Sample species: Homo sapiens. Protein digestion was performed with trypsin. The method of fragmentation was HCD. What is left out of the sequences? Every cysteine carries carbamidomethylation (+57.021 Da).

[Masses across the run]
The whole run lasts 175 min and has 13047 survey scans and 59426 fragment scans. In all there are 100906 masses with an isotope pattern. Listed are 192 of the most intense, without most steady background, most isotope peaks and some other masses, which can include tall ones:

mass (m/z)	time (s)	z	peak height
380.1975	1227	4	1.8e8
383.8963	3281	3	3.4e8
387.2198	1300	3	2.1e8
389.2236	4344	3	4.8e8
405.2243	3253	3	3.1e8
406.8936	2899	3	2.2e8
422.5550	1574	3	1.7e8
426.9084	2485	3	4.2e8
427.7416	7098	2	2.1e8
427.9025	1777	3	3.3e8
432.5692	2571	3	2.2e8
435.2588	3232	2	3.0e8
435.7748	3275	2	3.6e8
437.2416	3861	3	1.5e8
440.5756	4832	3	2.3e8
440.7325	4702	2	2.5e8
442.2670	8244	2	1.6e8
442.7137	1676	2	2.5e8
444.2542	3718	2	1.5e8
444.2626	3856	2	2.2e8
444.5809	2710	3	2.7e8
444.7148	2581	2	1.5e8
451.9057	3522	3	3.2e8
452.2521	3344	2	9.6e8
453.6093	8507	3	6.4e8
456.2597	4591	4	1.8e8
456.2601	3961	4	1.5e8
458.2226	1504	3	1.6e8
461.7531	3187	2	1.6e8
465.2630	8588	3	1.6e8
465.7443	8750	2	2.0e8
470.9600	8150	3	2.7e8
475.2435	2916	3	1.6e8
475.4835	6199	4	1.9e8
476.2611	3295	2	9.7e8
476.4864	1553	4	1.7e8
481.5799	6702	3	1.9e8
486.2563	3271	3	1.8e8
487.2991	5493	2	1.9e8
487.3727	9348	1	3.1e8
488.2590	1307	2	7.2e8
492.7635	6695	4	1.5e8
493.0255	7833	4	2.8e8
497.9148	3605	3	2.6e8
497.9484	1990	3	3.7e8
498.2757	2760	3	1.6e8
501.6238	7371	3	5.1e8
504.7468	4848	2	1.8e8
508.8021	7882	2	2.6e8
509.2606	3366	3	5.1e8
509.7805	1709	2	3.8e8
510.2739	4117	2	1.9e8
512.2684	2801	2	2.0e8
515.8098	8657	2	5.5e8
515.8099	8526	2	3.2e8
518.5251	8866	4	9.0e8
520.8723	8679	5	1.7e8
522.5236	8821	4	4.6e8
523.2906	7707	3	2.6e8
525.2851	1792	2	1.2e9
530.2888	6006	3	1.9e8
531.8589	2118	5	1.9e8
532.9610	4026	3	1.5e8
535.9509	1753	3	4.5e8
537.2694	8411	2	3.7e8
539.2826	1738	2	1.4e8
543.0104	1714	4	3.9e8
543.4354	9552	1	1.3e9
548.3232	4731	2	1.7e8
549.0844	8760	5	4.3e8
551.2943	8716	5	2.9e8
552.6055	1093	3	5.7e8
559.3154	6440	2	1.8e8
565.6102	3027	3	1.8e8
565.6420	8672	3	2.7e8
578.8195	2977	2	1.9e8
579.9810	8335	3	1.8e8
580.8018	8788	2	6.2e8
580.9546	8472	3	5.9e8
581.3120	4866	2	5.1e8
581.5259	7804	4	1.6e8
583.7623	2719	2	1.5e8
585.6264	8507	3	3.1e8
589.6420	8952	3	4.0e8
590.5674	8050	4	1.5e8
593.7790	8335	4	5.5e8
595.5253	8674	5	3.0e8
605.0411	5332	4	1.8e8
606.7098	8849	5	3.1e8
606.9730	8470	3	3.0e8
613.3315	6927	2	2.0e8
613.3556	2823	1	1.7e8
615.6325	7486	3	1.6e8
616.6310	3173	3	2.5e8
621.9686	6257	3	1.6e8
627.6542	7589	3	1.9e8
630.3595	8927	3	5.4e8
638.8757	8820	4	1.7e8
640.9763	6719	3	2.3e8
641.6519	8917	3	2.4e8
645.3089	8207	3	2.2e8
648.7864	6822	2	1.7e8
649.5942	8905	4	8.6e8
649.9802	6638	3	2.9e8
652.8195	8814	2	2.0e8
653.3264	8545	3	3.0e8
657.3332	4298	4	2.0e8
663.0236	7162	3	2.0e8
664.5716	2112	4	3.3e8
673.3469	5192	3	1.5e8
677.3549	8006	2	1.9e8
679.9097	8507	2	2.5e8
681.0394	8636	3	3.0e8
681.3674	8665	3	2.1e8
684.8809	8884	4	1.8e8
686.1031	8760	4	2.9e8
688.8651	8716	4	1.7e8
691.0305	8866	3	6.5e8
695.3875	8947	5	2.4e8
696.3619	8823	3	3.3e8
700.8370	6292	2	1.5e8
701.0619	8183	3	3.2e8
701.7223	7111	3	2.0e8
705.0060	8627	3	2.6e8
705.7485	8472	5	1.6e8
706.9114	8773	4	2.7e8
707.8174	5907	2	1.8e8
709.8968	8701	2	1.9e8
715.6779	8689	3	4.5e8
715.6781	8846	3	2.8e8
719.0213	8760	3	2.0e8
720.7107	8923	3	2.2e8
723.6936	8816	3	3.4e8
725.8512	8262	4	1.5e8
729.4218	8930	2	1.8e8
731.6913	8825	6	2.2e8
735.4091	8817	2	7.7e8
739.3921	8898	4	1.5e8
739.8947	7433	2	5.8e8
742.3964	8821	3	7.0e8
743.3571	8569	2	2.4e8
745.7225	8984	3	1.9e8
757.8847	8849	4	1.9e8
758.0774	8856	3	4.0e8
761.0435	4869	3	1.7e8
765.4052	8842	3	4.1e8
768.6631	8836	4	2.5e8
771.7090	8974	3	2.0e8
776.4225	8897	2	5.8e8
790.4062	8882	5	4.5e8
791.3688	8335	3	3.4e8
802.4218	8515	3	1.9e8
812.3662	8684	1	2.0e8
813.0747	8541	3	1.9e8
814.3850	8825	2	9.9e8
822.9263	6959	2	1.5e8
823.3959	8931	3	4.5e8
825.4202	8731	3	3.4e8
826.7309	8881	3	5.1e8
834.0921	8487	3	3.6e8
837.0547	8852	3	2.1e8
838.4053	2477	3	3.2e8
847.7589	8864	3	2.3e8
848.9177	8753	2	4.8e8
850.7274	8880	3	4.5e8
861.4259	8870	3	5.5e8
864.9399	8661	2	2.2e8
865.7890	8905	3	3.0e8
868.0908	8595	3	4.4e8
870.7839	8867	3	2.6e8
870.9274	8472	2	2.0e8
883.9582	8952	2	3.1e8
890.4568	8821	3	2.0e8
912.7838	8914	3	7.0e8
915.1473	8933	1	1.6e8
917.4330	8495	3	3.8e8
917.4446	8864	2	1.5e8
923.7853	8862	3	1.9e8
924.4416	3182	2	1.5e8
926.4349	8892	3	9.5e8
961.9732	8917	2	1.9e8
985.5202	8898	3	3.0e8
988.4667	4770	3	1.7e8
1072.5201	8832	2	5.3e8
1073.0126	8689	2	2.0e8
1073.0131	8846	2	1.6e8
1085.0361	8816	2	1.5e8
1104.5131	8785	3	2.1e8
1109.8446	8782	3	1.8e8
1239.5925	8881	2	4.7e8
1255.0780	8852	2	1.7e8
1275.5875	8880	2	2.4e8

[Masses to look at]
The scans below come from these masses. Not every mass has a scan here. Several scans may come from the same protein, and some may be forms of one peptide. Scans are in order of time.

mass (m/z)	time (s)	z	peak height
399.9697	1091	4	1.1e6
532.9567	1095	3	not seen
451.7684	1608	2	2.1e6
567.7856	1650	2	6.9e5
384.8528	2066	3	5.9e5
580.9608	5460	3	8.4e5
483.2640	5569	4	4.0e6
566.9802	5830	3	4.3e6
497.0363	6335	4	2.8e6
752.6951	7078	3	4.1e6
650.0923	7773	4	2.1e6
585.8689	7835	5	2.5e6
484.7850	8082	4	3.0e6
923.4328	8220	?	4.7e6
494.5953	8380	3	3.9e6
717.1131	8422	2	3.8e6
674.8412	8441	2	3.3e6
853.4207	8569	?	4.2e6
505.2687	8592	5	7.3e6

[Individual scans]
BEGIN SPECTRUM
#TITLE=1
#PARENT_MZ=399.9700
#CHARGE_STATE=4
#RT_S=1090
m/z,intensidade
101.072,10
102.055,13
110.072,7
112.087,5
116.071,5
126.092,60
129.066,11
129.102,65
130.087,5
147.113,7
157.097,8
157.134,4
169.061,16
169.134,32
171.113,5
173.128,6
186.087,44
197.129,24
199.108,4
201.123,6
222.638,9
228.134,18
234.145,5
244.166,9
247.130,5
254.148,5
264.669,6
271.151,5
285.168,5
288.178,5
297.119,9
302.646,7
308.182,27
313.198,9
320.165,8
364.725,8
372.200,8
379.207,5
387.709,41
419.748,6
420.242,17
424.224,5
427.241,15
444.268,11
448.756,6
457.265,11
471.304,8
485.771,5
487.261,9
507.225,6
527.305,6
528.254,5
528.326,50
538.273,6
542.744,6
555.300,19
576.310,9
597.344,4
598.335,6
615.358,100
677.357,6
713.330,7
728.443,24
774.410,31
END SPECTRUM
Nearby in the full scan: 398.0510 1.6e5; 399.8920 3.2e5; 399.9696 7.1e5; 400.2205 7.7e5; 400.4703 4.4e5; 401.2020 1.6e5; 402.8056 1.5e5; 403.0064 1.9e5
First choice: GVRNQEGQISGARPK
Match probability: 0.99
Runners-up: nothing close
Source protein: BTB/POZ domain-containing protein 8 (BTBD8, Q5XKL5)
Peaks accounted for: Imm-Q at 101.07, Imm-E at 102.06, Imm-R-NH3 at 112.09, internal-GA at 129.07, a(2) at 129.10, y(1)-NH3 at 130.09, y(1) at 147.11, b(2) at 157.10, internal-IS-CO at 173.13, internal-GQ at 186.09, internal-IS at 201.12, y(2) at 244.17, y(5)^2+ at 264.67, internal-RN at 271.15, internal-GAR at 285.17, y(6)^2+ at 308.18, b(3) at 313.20, y(7)^2+ at 364.73, internal-SGAR at 372.20, y(8)-H2O^2+ at 419.75, y(8)-NH3^2+ at 420.24, b(4) at 427.24, y(9)-NH3^2+ at 448.76, y(9)^2+ at 457.27, y(4) at 471.30, a(5) at 527.31, internal-RNQE at 528.25, y(5) at 528.33, b(5)-NH3 at 538.27, b(5) at 555.30, y(6)-H2O at 597.34, y(6)-NH3 at 598.34, y(6) at 615.36, b(13)^2+ at 677.36, y(7) at 728.44

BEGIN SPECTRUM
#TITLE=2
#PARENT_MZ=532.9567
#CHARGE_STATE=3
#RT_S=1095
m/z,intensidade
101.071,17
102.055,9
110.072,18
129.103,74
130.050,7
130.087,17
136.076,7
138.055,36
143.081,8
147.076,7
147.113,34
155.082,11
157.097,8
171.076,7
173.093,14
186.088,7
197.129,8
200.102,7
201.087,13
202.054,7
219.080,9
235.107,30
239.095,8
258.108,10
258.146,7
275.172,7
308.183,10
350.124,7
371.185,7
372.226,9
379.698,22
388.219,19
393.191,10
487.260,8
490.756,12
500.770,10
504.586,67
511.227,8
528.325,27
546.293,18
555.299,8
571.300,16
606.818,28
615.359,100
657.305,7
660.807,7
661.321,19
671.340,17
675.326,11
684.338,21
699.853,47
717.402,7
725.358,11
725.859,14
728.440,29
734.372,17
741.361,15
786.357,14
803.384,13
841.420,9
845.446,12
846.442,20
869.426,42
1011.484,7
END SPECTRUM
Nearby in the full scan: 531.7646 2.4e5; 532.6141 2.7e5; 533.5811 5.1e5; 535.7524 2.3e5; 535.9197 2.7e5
The same neutral mass as scan 1, in a different charge state and at about the same time. Recurring here: that scan's b(2), b(5), y(1), y(5), y(6), y(6)^2+ and y(7).
First choice: GVRNQEGQISGARPK
Match probability: 0.99
Runners-up: nothing close
Source protein: BTB/POZ domain-containing protein 8 (BTBD8, Q5XKL5)
Peaks accounted for: Imm-Q at 101.07, Imm-E at 102.06, a(2) at 129.10, y(1)-NH3 at 130.09, y(1) at 147.11, b(2) at 157.10, internal-ISG at 258.15, y(6)^2+ at 308.18, b(7)^2+ at 371.19, y(5) at 528.33, b(5) at 555.30, y(6) at 615.36, b(6) at 684.34, y(7) at 728.44, b(7) at 741.36, b(8) at 869.43

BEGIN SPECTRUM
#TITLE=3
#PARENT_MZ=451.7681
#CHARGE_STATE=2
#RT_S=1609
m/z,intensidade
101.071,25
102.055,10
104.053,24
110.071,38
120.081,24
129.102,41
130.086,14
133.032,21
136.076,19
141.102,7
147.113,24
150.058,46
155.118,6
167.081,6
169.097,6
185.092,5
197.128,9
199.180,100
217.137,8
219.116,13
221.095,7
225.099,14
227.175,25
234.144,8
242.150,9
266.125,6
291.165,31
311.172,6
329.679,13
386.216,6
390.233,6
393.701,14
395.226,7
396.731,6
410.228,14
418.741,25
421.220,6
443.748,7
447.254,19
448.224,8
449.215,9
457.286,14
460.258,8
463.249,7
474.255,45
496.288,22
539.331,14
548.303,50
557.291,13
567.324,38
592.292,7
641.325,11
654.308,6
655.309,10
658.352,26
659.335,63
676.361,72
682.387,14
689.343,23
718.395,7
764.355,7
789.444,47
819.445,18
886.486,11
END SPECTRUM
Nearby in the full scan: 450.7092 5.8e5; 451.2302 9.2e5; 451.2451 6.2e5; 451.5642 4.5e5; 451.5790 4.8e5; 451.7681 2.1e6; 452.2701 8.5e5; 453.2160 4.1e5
First choice: ILQTGVGSK
Match probability: 0.99
Runners-up: nothing close
Source protein: Receptor-type tyrosine-protein phosphatase N2 (PTPRN2, Q92932)
Peaks accounted for: Imm-Q at 101.07, y(1)-H2O at 129.10, y(1)-NH3 at 130.09, y(1) at 147.11, a(2) at 199.18, b(2) at 227.18, y(2) at 234.14, internal-LQ at 242.15, y(3) at 291.17, y(7)-H2O^2+ at 329.68, y(8)-H2O^2+ at 386.22, y(4) at 390.23, y(8)^2+ at 395.23, y(5) at 447.25, y(6) at 548.30, y(7)-H2O at 658.35, y(7)-NH3 at 659.34, y(7) at 676.36, y(8) at 789.44

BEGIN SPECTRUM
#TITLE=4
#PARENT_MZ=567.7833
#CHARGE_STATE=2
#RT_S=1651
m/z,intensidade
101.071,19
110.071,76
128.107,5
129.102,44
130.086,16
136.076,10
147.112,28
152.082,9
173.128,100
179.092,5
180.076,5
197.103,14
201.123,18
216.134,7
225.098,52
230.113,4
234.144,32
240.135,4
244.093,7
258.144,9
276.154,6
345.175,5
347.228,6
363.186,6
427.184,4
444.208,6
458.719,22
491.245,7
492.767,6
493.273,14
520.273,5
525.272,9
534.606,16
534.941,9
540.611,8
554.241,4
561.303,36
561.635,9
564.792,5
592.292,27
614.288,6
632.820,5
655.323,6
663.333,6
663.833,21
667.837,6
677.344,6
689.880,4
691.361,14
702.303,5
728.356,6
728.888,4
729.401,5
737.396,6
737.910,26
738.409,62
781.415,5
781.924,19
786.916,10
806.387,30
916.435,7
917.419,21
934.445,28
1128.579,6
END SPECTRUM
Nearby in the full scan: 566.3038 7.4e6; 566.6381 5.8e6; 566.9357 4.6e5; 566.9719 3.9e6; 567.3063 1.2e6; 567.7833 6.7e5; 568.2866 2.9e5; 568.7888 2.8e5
First choice: SIQDVTQESK
Match probability: 0.99
Runners-up: nothing close
Source protein: Extended synaptotagmin-1 (ESYT1, Q9BSJ8)
Peaks accounted for: Imm-Q at 101.07, y(1)-H2O at 129.10, y(1)-NH3 at 130.09, y(1) at 147.11, a(2) at 173.13, b(2) at 201.12, y(2)-H2O at 216.13, y(2) at 234.14, y(3)-H2O at 345.18, y(3) at 363.19, b(4)-NH3 at 427.18, b(4) at 444.21, y(8)-H2O^2+ at 458.72, y(4) at 491.25, y(5) at 592.29, y(6) at 691.36, y(7) at 806.39, y(8)-H2O at 916.44, y(8)-NH3 at 917.42, y(8) at 934.45

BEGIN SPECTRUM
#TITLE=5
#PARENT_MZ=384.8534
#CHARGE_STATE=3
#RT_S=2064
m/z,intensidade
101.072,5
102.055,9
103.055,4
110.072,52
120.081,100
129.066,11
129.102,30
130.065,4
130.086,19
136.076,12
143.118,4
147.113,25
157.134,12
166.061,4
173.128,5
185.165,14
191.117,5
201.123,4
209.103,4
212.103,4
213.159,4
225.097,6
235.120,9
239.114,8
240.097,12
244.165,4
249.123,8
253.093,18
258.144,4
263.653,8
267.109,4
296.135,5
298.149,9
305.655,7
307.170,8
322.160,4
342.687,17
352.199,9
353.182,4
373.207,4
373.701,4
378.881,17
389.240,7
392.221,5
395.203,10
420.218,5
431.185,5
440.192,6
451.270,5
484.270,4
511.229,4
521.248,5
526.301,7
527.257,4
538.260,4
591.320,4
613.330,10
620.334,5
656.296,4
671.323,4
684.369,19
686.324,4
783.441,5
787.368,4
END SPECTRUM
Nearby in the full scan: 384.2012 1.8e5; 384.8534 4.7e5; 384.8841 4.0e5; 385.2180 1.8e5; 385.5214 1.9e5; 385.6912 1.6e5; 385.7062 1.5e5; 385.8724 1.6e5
First choice: IDHTGFSPHAA
Match probability: 0.50
Runners-up: nothing close
Source protein: Gamma-adducin (ADD3, Q9UEY8), if the peptide is right
Peaks accounted for: Imm-H at 110.07, Imm-F at 120.08, a(2) at 201.12, internal-HTG at 296.14, y(3) at 298.15, y(4) at 395.20, y(10)-H2O^2+ at 511.23, b(6) at 671.32, y(7) at 686.32, y(8) at 787.37

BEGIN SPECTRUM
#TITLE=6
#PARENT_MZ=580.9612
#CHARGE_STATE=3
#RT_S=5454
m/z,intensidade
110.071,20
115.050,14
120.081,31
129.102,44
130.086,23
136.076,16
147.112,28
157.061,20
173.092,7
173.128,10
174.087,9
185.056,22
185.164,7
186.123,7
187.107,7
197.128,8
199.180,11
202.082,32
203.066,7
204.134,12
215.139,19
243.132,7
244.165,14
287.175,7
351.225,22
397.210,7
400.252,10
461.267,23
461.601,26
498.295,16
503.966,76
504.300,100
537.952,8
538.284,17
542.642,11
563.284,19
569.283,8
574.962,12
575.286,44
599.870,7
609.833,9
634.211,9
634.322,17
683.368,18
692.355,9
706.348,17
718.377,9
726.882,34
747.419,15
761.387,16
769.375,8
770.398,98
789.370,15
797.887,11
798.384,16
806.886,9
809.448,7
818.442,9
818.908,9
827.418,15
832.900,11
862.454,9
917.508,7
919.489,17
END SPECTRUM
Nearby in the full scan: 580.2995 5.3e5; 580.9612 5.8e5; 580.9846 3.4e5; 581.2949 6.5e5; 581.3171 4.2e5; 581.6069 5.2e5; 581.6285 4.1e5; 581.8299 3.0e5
First choice: SNSSFMSRERELLGK
Match probability: 0.99
Runners-up: nothing close
Source protein: Extended synaptotagmin-1 (ESYT1, Q9BSJ8)
Peaks accounted for: Imm-F at 120.08, y(1)-H2O at 129.10, y(1)-NH3 at 130.09, y(1) at 147.11, a(2) at 174.09, b(2)-NH3 at 185.06, y(2)-H2O at 186.12, y(2)-NH3 at 187.11, b(2) at 202.08, y(2) at 204.13, precursor-H2O^3+ at 574.96, precursor-NH3^3+ at 575.29, y(10)^2+ at 609.83, y(11)^2+ at 683.37, y(12)^2+ at 726.88, y(13)-H2O^2+ at 761.39, b(13)^2+ at 769.38, y(13)^2+ at 770.40, b(14)-NH3^2+ at 789.37, b(14)^2+ at 797.89, b(14)^2+ iso1 at 798.38, y(14)-NH3^2+ at 818.91, y(14)^2+ at 827.42

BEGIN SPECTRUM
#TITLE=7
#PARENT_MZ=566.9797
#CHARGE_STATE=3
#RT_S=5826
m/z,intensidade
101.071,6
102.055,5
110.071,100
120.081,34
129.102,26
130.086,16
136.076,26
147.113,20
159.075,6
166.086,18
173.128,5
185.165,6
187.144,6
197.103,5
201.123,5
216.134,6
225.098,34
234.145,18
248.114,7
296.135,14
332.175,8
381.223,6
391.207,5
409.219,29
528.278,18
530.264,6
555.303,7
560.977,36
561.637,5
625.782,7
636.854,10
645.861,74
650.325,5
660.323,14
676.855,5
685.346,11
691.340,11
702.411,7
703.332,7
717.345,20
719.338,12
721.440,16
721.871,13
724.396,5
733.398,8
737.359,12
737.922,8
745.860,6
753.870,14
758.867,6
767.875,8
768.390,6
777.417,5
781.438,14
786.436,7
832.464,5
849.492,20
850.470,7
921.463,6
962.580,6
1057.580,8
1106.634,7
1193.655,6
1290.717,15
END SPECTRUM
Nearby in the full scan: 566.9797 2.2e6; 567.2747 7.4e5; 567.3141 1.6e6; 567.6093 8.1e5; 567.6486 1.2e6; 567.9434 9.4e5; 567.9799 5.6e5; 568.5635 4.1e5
First choice: HSALPSGSLQFRALSK
Match probability: 0.99
Runners-up: nothing close
Source protein: Protein turtle homolog B (IGSF9B, Q9UPX0)
Peaks accounted for: Imm-Q at 101.07, Imm-H at 110.07, Imm-F at 120.08, y(1)-H2O at 129.10, y(1)-NH3 at 130.09, y(1) at 147.11, internal-SA at 159.08, a(2) at 197.10, y(4)-NH3^2+ at 201.12, y(2)-H2O at 216.13, b(2) at 225.10, y(2) at 234.15, b(3) at 296.14, a(4) at 381.22, b(4)-H2O at 391.21, b(4) at 409.22, precursor-H2O^3+ at 560.98, y(12)-H2O^2+ at 636.85, y(12)^2+ at 645.86, b(7) at 650.33, b(13)^2+ at 676.86, y(6) at 721.44, b(14)-H2O^2+ at 724.40, b(14)^2+ at 733.40, b(8) at 737.36, y(14)^2+ at 737.92, y(15)^2+ at 781.44, y(7)-NH3 at 832.46, y(7) at 849.49, y(8) at 962.58, y(10) at 1106.63, y(11) at 1193.66, y(12) at 1290.72

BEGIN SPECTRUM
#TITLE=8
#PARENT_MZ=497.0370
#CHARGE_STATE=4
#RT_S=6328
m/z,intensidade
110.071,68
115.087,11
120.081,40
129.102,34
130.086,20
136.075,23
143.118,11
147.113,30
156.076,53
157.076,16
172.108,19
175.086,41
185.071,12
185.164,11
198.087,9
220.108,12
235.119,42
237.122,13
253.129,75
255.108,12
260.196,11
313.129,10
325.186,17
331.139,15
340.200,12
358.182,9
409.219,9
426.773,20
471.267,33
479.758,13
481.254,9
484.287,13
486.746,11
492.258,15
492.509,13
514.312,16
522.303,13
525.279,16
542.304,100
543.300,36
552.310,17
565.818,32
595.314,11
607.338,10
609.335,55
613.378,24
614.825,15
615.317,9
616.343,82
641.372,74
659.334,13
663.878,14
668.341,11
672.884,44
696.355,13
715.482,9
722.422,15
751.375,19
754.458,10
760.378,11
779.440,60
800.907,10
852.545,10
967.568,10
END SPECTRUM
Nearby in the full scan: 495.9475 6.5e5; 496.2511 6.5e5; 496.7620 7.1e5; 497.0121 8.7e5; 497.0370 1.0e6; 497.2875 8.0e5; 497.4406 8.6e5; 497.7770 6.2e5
First choice: NRSLAVLTYDHSRVLLK
Match probability: 0.99
Runners-up: nothing close
Source protein: Receptor-type tyrosine-protein phosphatase N2 (PTPRN2, Q92932)
Peaks accounted for: Imm-H at 110.07, y(1)-H2O at 129.10, y(1)-NH3 at 130.09, Imm-Y at 136.08, y(1) at 147.11, y(2) at 260.20, b(3) at 358.18, y(7)^2+ at 426.77, b(4) at 471.27, y(8)^2+ at 484.29, a(5) at 514.31, b(5)-NH3 at 525.28, b(5) at 542.30, y(9)^2+ at 565.82, y(10)-H2O^2+ at 607.34, a(6) at 613.38, y(10)^2+ at 616.34, b(6) at 641.37, y(11)-H2O^2+ at 663.88, y(11)^2+ at 672.88, y(6) at 715.48, y(12)^2+ at 722.42, b(7) at 754.46, y(7) at 852.55, y(8) at 967.57

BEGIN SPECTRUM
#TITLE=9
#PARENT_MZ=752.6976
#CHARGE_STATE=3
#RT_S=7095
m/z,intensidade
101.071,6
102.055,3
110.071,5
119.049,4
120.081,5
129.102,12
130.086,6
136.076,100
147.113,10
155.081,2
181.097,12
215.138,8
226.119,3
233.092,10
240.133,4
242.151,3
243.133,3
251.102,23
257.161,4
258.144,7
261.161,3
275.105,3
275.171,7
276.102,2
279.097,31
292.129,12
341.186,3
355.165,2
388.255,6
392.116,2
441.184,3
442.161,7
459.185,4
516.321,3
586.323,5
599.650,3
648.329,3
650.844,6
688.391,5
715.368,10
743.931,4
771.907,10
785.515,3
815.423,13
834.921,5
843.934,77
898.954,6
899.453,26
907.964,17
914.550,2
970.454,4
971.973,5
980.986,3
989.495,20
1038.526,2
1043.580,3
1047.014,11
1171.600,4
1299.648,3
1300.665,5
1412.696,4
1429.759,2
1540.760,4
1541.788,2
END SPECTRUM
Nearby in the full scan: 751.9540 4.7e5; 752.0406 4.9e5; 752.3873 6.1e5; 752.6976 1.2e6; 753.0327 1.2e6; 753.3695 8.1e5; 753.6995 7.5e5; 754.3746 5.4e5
First choice: YDYQGSLEEQEERIQLQK
Match probability: 0.99
Runners-up: nothing close
Source protein: Gamma-adducin (ADD3, Q9UEY8)
Peaks accounted for: Imm-Q at 101.07, Imm-E at 102.06, y(1)-H2O at 129.10, y(1)-NH3 at 130.09, Imm-Y at 136.08, y(1) at 147.11, internal-LE-CO at 215.14, internal-IQ at 242.15, internal-LE at 243.13, a(2) at 251.10, y(2)-H2O at 257.16, y(2)-NH3 at 258.14, y(2) at 275.17, b(2) at 279.10, internal-YQ at 292.13, y(3) at 388.26, b(3) at 442.16, y(9)^2+ at 586.32, y(10)^2+ at 650.84, y(11)^2+ at 715.37, y(12)^2+ at 771.91, y(13)^2+ at 815.42, y(14)-H2O^2+ at 834.92, y(14)^2+ at 843.93, y(15)-H2O^2+ at 898.95, y(15)-NH3^2+ at 899.45, y(15)^2+ at 907.96, y(7) at 914.55, y(16)-NH3^2+ at 980.99, y(16)^2+ at 989.50, y(8) at 1043.58, y(17)^2+ at 1047.01, y(11)-NH3 at 1412.70

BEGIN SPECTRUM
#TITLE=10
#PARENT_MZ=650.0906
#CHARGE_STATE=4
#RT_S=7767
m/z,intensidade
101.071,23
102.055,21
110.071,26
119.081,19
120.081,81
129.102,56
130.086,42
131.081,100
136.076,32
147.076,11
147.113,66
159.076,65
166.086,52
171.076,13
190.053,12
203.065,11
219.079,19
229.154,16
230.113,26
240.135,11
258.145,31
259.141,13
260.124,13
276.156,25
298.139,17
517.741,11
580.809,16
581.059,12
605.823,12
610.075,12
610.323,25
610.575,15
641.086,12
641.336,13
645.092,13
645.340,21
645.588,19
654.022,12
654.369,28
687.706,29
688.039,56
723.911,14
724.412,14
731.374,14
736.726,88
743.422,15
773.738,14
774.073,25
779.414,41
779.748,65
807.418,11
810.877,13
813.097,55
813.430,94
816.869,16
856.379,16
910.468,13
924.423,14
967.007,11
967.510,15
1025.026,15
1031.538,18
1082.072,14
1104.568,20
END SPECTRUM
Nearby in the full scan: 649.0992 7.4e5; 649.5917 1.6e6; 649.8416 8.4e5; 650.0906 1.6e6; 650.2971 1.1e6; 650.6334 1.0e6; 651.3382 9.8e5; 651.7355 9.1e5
First choice: SATQFTGRYHYLGGRFVPPALEK selected as M+2
Match probability: 0.85
Runners-up: nothing close
Source protein: NAD(P)H-hydrate epimerase (NAXE, Q8NCW5)
Peaks accounted for: Imm-Q at 101.07, Imm-E at 102.06, Imm-H at 110.07, Imm-F at 120.08, y(1)-H2O at 129.10, y(1)-NH3 at 130.09, a(2) at 131.08, Imm-Y at 136.08, y(1) at 147.11, b(2) at 159.08, internal-TQ at 230.11, y(2)-H2O at 258.15, b(3) at 260.12, y(2) at 276.16, y(21)^4+ at 610.08, y(21)^4+ iso1 at 610.32, y(21)^4+ iso2 at 610.58, precursor-H2O^4+ at 645.09, precursor-NH3^4+ at 645.34, precursor-NH3^4+ iso1 at 645.59, y(17)^3+ at 654.02, y(18)^3+ at 687.71, y(18)^3+ iso1 at 688.04, y(13)^2+ at 723.91, y(13)^2+ iso1 at 724.41, y(19)^3+ at 736.73, b(21)^3+ at 774.07, y(20)^3+ at 779.41, y(20)^3+ iso1 at 779.75, y(21)^3+ at 813.10, y(21)^3+ iso1 at 813.43

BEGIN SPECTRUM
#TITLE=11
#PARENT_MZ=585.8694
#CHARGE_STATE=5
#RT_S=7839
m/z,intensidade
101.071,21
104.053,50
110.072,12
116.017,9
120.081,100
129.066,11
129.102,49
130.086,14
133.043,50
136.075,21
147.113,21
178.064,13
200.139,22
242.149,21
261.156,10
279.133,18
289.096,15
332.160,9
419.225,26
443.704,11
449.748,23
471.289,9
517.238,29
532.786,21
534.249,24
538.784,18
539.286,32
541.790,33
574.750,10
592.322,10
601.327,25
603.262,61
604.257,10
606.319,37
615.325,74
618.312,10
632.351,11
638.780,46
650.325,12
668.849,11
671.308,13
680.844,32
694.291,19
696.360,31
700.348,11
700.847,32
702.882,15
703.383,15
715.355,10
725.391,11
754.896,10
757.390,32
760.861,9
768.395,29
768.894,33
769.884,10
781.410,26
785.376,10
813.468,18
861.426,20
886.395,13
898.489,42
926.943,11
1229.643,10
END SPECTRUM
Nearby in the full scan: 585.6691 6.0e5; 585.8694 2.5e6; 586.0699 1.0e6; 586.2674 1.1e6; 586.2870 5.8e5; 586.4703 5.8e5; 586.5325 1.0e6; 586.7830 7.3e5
First choice: GSTFHRVIPSFMCQAGDFTNHN[+0.9840]GTGGK selected as M+1
Match probability: 0.90
Runners-up: nothing close
Source protein: Peptidyl-prolyl cis-trans isomerase F, mitochondrial (PPIF, P30405)
Peaks accounted for: Imm-Q at 101.07, Imm-M at 104.05, Imm-H at 110.07, Imm-F at 120.08, internal-AG at 129.07, y(1)-H2O at 129.10, y(1)-NH3 at 130.09, Imm-C(cam) at 133.04, y(1) at 147.11, y(3) at 261.16, internal-CQ at 289.10, internal-PSF at 332.16, y(5) at 419.23, y(9)^2+ at 443.70, b(8)^2+ at 449.75, y(10)^2+ at 517.24, b(10)-H2O^2+ at 532.79, y(6) at 534.25, b(10)^2+ at 541.79, y(11)^2+ at 574.75, y(12)^2+ at 603.26, b(11)-H2O^2+ at 606.32, b(11)^2+ at 615.33, y(13)^2+ at 638.78, y(7) at 671.31, b(12)^2+ at 680.84, y(14)-NH3^2+ at 694.29, b(13)^2+ at 760.86, y(9) at 886.40, b(8) at 898.49, b(11) at 1229.64

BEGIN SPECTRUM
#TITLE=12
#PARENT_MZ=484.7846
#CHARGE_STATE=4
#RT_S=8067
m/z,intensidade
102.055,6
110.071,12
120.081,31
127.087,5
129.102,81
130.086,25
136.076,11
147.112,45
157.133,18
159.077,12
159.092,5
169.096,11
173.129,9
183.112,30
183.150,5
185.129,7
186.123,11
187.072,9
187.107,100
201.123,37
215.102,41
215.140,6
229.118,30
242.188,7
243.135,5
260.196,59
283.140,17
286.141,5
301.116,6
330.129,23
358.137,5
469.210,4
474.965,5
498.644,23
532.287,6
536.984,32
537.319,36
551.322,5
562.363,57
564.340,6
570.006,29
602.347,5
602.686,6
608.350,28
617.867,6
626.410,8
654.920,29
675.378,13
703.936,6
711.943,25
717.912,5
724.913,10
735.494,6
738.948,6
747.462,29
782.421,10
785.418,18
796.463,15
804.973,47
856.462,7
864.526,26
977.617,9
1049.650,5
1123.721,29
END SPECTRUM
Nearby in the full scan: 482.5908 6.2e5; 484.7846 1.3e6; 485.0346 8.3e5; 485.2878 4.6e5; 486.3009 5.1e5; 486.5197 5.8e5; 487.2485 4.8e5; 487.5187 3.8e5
First choice: LDVDANGKPLGRVVLELK
Match probability: 0.99
Runners-up: nothing close
Source protein: Peptidyl-prolyl cis-trans isomerase F, mitochondrial (PPIF, P30405)
Peaks accounted for: Imm-E at 102.06, y(1)-H2O at 129.10, y(1)-NH3 at 130.09, y(1) at 147.11, internal-DA-CO at 159.08, internal-GK at 186.12, internal-DA at 187.07, internal-DV-CO at 187.11, a(2) at 201.12, internal-DV at 215.10, internal-LE-CO at 215.14, b(2) at 229.12, y(2)-H2O at 242.19, internal-LE at 243.14, y(2) at 260.20, internal-VDA at 286.14, internal-DAN at 301.12, internal-DVD at 330.13, internal-DANG at 358.14, y(13)^3+ at 474.97, y(14)^3+ at 498.64, y(15)^3+ at 536.98, y(15)^3+ iso1 at 537.32, y(10)^2+ at 562.36, y(16)^3+ at 570.01, y(17)^3+ at 608.35, y(11)^2+ at 626.41, y(12)^2+ at 654.92, y(13)^2+ at 711.94, b(14)^2+ at 717.91, y(14)-NH3^2+ at 738.95, y(14)^2+ at 747.46, y(15)-NH3^2+ at 796.46, y(15)^2+ at 804.97, y(10) at 1123.72

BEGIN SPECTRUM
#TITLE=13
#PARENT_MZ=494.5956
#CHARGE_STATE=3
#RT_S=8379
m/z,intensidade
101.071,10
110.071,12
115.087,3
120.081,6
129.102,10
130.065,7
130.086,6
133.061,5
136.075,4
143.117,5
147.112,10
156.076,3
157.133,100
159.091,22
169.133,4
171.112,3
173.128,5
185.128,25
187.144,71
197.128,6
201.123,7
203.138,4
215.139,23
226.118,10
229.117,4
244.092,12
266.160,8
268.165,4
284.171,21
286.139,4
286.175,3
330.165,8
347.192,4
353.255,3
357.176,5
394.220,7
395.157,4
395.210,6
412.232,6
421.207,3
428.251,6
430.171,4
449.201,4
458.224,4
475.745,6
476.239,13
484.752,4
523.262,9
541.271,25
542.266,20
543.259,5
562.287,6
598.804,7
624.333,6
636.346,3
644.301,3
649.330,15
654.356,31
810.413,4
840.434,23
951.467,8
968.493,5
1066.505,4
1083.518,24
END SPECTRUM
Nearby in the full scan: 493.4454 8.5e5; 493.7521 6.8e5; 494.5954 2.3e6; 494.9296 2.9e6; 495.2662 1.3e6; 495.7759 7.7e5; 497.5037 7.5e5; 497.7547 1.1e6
First choice: ALTLDQWLEQHK
Match probability: 0.99
Runners-up: nothing close
Source protein: NmrA-like family domain-containing protein 1 (NMRAL1, Q9HBL8)
Peaks accounted for: Imm-Q at 101.07, Imm-H at 110.07, y(1)-H2O at 129.10, y(1)-NH3 at 130.09, y(1) at 147.11, a(2) at 157.13, Imm-W at 159.09, b(2) at 185.13, internal-LT-CO at 187.14, internal-LT-H2O at 197.13, internal-LD-CO at 201.12, internal-LT at 215.14, internal-LD at 229.12, internal-DQ at 244.09, y(2)-H2O at 266.16, b(3)-H2O at 268.17, y(2) at 284.17, b(3) at 286.18, internal-TLD at 330.17, internal-LDQ at 357.18, y(3)-H2O at 394.22, y(3) at 412.23, internal-DQW at 430.17, internal-TLDQ at 458.22, y(7)-H2O^2+ at 475.75, y(7)-NH3^2+ at 476.24, y(7)^2+ at 484.75, y(4)-H2O at 523.26, y(4) at 541.27, y(8)^2+ at 542.27, internal-LDQW at 543.26, y(9)^2+ at 598.80, b(6)-H2O at 624.33, y(5)-H2O at 636.35, y(10)^2+ at 649.33, y(5) at 654.36, b(7)-H2O at 810.41, y(6) at 840.43, y(7)-NH3 at 951.47, y(7) at 968.49, y(8) at 1083.52

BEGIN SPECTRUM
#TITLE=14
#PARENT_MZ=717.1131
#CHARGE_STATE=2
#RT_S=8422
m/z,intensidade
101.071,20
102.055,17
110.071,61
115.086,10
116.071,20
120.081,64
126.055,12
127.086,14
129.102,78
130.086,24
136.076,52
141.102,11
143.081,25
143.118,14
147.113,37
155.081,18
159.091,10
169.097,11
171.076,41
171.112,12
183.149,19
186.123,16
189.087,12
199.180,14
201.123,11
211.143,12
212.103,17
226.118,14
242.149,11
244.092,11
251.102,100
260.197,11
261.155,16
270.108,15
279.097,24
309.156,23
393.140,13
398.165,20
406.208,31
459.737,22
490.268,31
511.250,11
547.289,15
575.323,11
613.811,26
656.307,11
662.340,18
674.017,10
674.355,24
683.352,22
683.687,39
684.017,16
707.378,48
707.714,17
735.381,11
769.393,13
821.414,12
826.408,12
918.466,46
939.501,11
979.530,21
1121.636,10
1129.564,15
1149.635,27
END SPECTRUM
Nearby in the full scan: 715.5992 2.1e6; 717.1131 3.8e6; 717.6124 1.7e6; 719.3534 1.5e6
First choice: not identified

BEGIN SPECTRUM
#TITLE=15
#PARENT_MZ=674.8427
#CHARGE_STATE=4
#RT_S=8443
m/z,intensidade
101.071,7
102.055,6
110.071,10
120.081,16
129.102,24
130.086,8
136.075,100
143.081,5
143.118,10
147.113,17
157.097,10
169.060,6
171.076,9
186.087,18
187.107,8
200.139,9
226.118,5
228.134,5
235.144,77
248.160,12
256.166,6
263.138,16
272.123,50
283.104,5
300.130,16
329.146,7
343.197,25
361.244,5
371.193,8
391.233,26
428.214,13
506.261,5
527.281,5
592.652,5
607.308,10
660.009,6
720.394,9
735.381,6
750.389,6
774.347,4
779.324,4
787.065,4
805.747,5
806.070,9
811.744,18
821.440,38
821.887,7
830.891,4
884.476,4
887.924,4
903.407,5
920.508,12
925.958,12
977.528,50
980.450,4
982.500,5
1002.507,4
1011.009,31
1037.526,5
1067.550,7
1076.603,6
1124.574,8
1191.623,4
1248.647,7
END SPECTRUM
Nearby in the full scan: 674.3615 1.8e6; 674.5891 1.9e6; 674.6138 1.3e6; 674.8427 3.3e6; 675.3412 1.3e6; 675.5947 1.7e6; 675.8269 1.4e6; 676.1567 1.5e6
First choice: YVGQNIGLSTCRHTAEEYAALLTK selected as M+1
Match probability: 0.90
Runners-up: nothing close
Source protein: NmrA-like family domain-containing protein 1 (NMRAL1, Q9HBL8)
Peaks accounted for: Imm-Q at 101.07, Imm-E at 102.06, Imm-H at 110.07, y(1)-H2O at 129.10, y(1)-NH3 at 130.09, Imm-Y at 136.08, y(1) at 147.11, a(2) at 235.14, y(2) at 248.16, internal-AAL at 256.17, b(2) at 263.14, internal-GQN at 300.13, y(3) at 361.24, y(22)^3+ at 811.74, y(16)^2+ at 925.96, y(17)^2+ at 982.50, y(18)^2+ at 1011.01, y(19)^2+ at 1067.55, y(20)^2+ at 1124.57, y(11)-H2O at 1191.62

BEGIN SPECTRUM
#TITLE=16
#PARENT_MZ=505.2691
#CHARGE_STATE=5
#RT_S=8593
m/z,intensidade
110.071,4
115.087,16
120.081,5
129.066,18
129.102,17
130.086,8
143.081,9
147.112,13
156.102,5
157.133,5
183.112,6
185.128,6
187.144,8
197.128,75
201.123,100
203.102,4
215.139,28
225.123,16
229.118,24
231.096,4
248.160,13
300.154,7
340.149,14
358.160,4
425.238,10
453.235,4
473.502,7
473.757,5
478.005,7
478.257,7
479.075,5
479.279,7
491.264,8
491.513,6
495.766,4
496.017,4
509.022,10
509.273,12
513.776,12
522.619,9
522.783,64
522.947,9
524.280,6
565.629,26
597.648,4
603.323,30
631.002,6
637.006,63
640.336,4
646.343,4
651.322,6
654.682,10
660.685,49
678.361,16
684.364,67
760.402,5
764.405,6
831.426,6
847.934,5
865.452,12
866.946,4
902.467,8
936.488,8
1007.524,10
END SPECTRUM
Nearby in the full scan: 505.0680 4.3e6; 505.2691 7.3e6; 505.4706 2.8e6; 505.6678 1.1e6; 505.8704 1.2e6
First choice: EIDIAATLEHLRDQRPGMVQTK selected as M+1
Match probability: 0.99
Runners-up: nothing close
Source protein: Receptor-type tyrosine-protein phosphatase N2 (PTPRN2, Q92932)
Peaks accounted for: Imm-H at 110.07, internal-AA-CO at 115.09, y(1)-H2O at 129.10, y(1)-NH3 at 130.09, internal-AA at 143.08, y(1) at 147.11, internal-IA-CO at 157.13, internal-IA at 185.13, internal-ID-CO at 201.12, a(2) at 215.14, b(2)-H2O at 225.12, internal-ID at 229.12, y(2) at 248.16, internal-DIA at 300.15, b(3)-H2O at 340.15, b(3) at 358.16, b(4)-H2O at 453.24, y(9)-H2O^2+ at 513.78, y(13)^3+ at 522.62, y(9)^2+ at 522.78, y(14)^3+ at 565.63, y(15)^3+ at 603.32, y(16)^3+ at 637.01, y(17)^3+ at 660.69, y(18)^3+ at 684.36, y(7) at 760.40, y(14)^2+ at 847.93

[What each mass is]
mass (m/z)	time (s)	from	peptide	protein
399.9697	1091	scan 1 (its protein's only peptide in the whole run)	GVRNQEGQISGARPK	BTBD8 (rests on one peptide)
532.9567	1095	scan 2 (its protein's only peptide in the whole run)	GVRNQEGQISGARPK	BTBD8 (rests on one peptide)
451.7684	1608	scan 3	ILQTGVGSK	PTPRN2
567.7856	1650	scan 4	SIQDVTQESK	ESYT1
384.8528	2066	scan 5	IDHTGFSPHAA (uncertain)	ADD3, if the peptide is right
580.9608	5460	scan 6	SNSSFMSRERELLGK	ESYT1
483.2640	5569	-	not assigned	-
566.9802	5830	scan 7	HSALPSGSLQFRALSK	IGSF9B
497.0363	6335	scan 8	NRSLAVLTYDHSRVLLK	PTPRN2
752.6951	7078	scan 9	YDYQGSLEEQEERIQLQK	ADD3
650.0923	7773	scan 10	SATQFTGRYHYLGGRFVPPALEK selected as M+2	NAXE
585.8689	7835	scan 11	GSTFHRVIPSFMCQAGDFTNHN[+0.9840]GTGGK selected as M+1	PPIF
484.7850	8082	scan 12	LDVDANGKPLGRVVLELK	PPIF
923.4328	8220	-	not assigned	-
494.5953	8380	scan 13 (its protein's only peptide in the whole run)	ALTLDQWLEQHK	NMRAL1 (rests on one peptide)
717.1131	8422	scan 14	not assigned	-
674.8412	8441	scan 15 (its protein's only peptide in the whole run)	YVGQNIGLSTCRHTAEEYAALLTK selected as M+1	NMRAL1 (rests on one peptide)
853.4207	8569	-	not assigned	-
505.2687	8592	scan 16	EIDIAATLEHLRDQRPGMVQTK selected as M+1	PTPRN2

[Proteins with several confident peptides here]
- Scans 3, 8 and 16: 3 peptides of Receptor-type tyrosine-protein phosphatase N2 (PTPRN2, Q92932). These scans cover residues 589-597, 774-790 and 971-992 of its 1015 residues.
- Scans 4 and 6: 2 peptides of Extended synaptotagmin-1 (ESYT1, Q9BSJ8). These scans cover residues 506-515 and 1061-1075 of its 1104 residues.
- Scans 11 and 12: 2 peptides of Peptidyl-prolyl cis-trans isomerase F, mitochondrial (PPIF, P30405). These scans cover residues 50-67 and 92-118 of its 207 residues.
- Scans 13 and 15: 2 peptides of NmrA-like family domain-containing protein 1 (NMRAL1, Q9HBL8). These scans cover residues 207-230 and 282-293 of its 299 residues.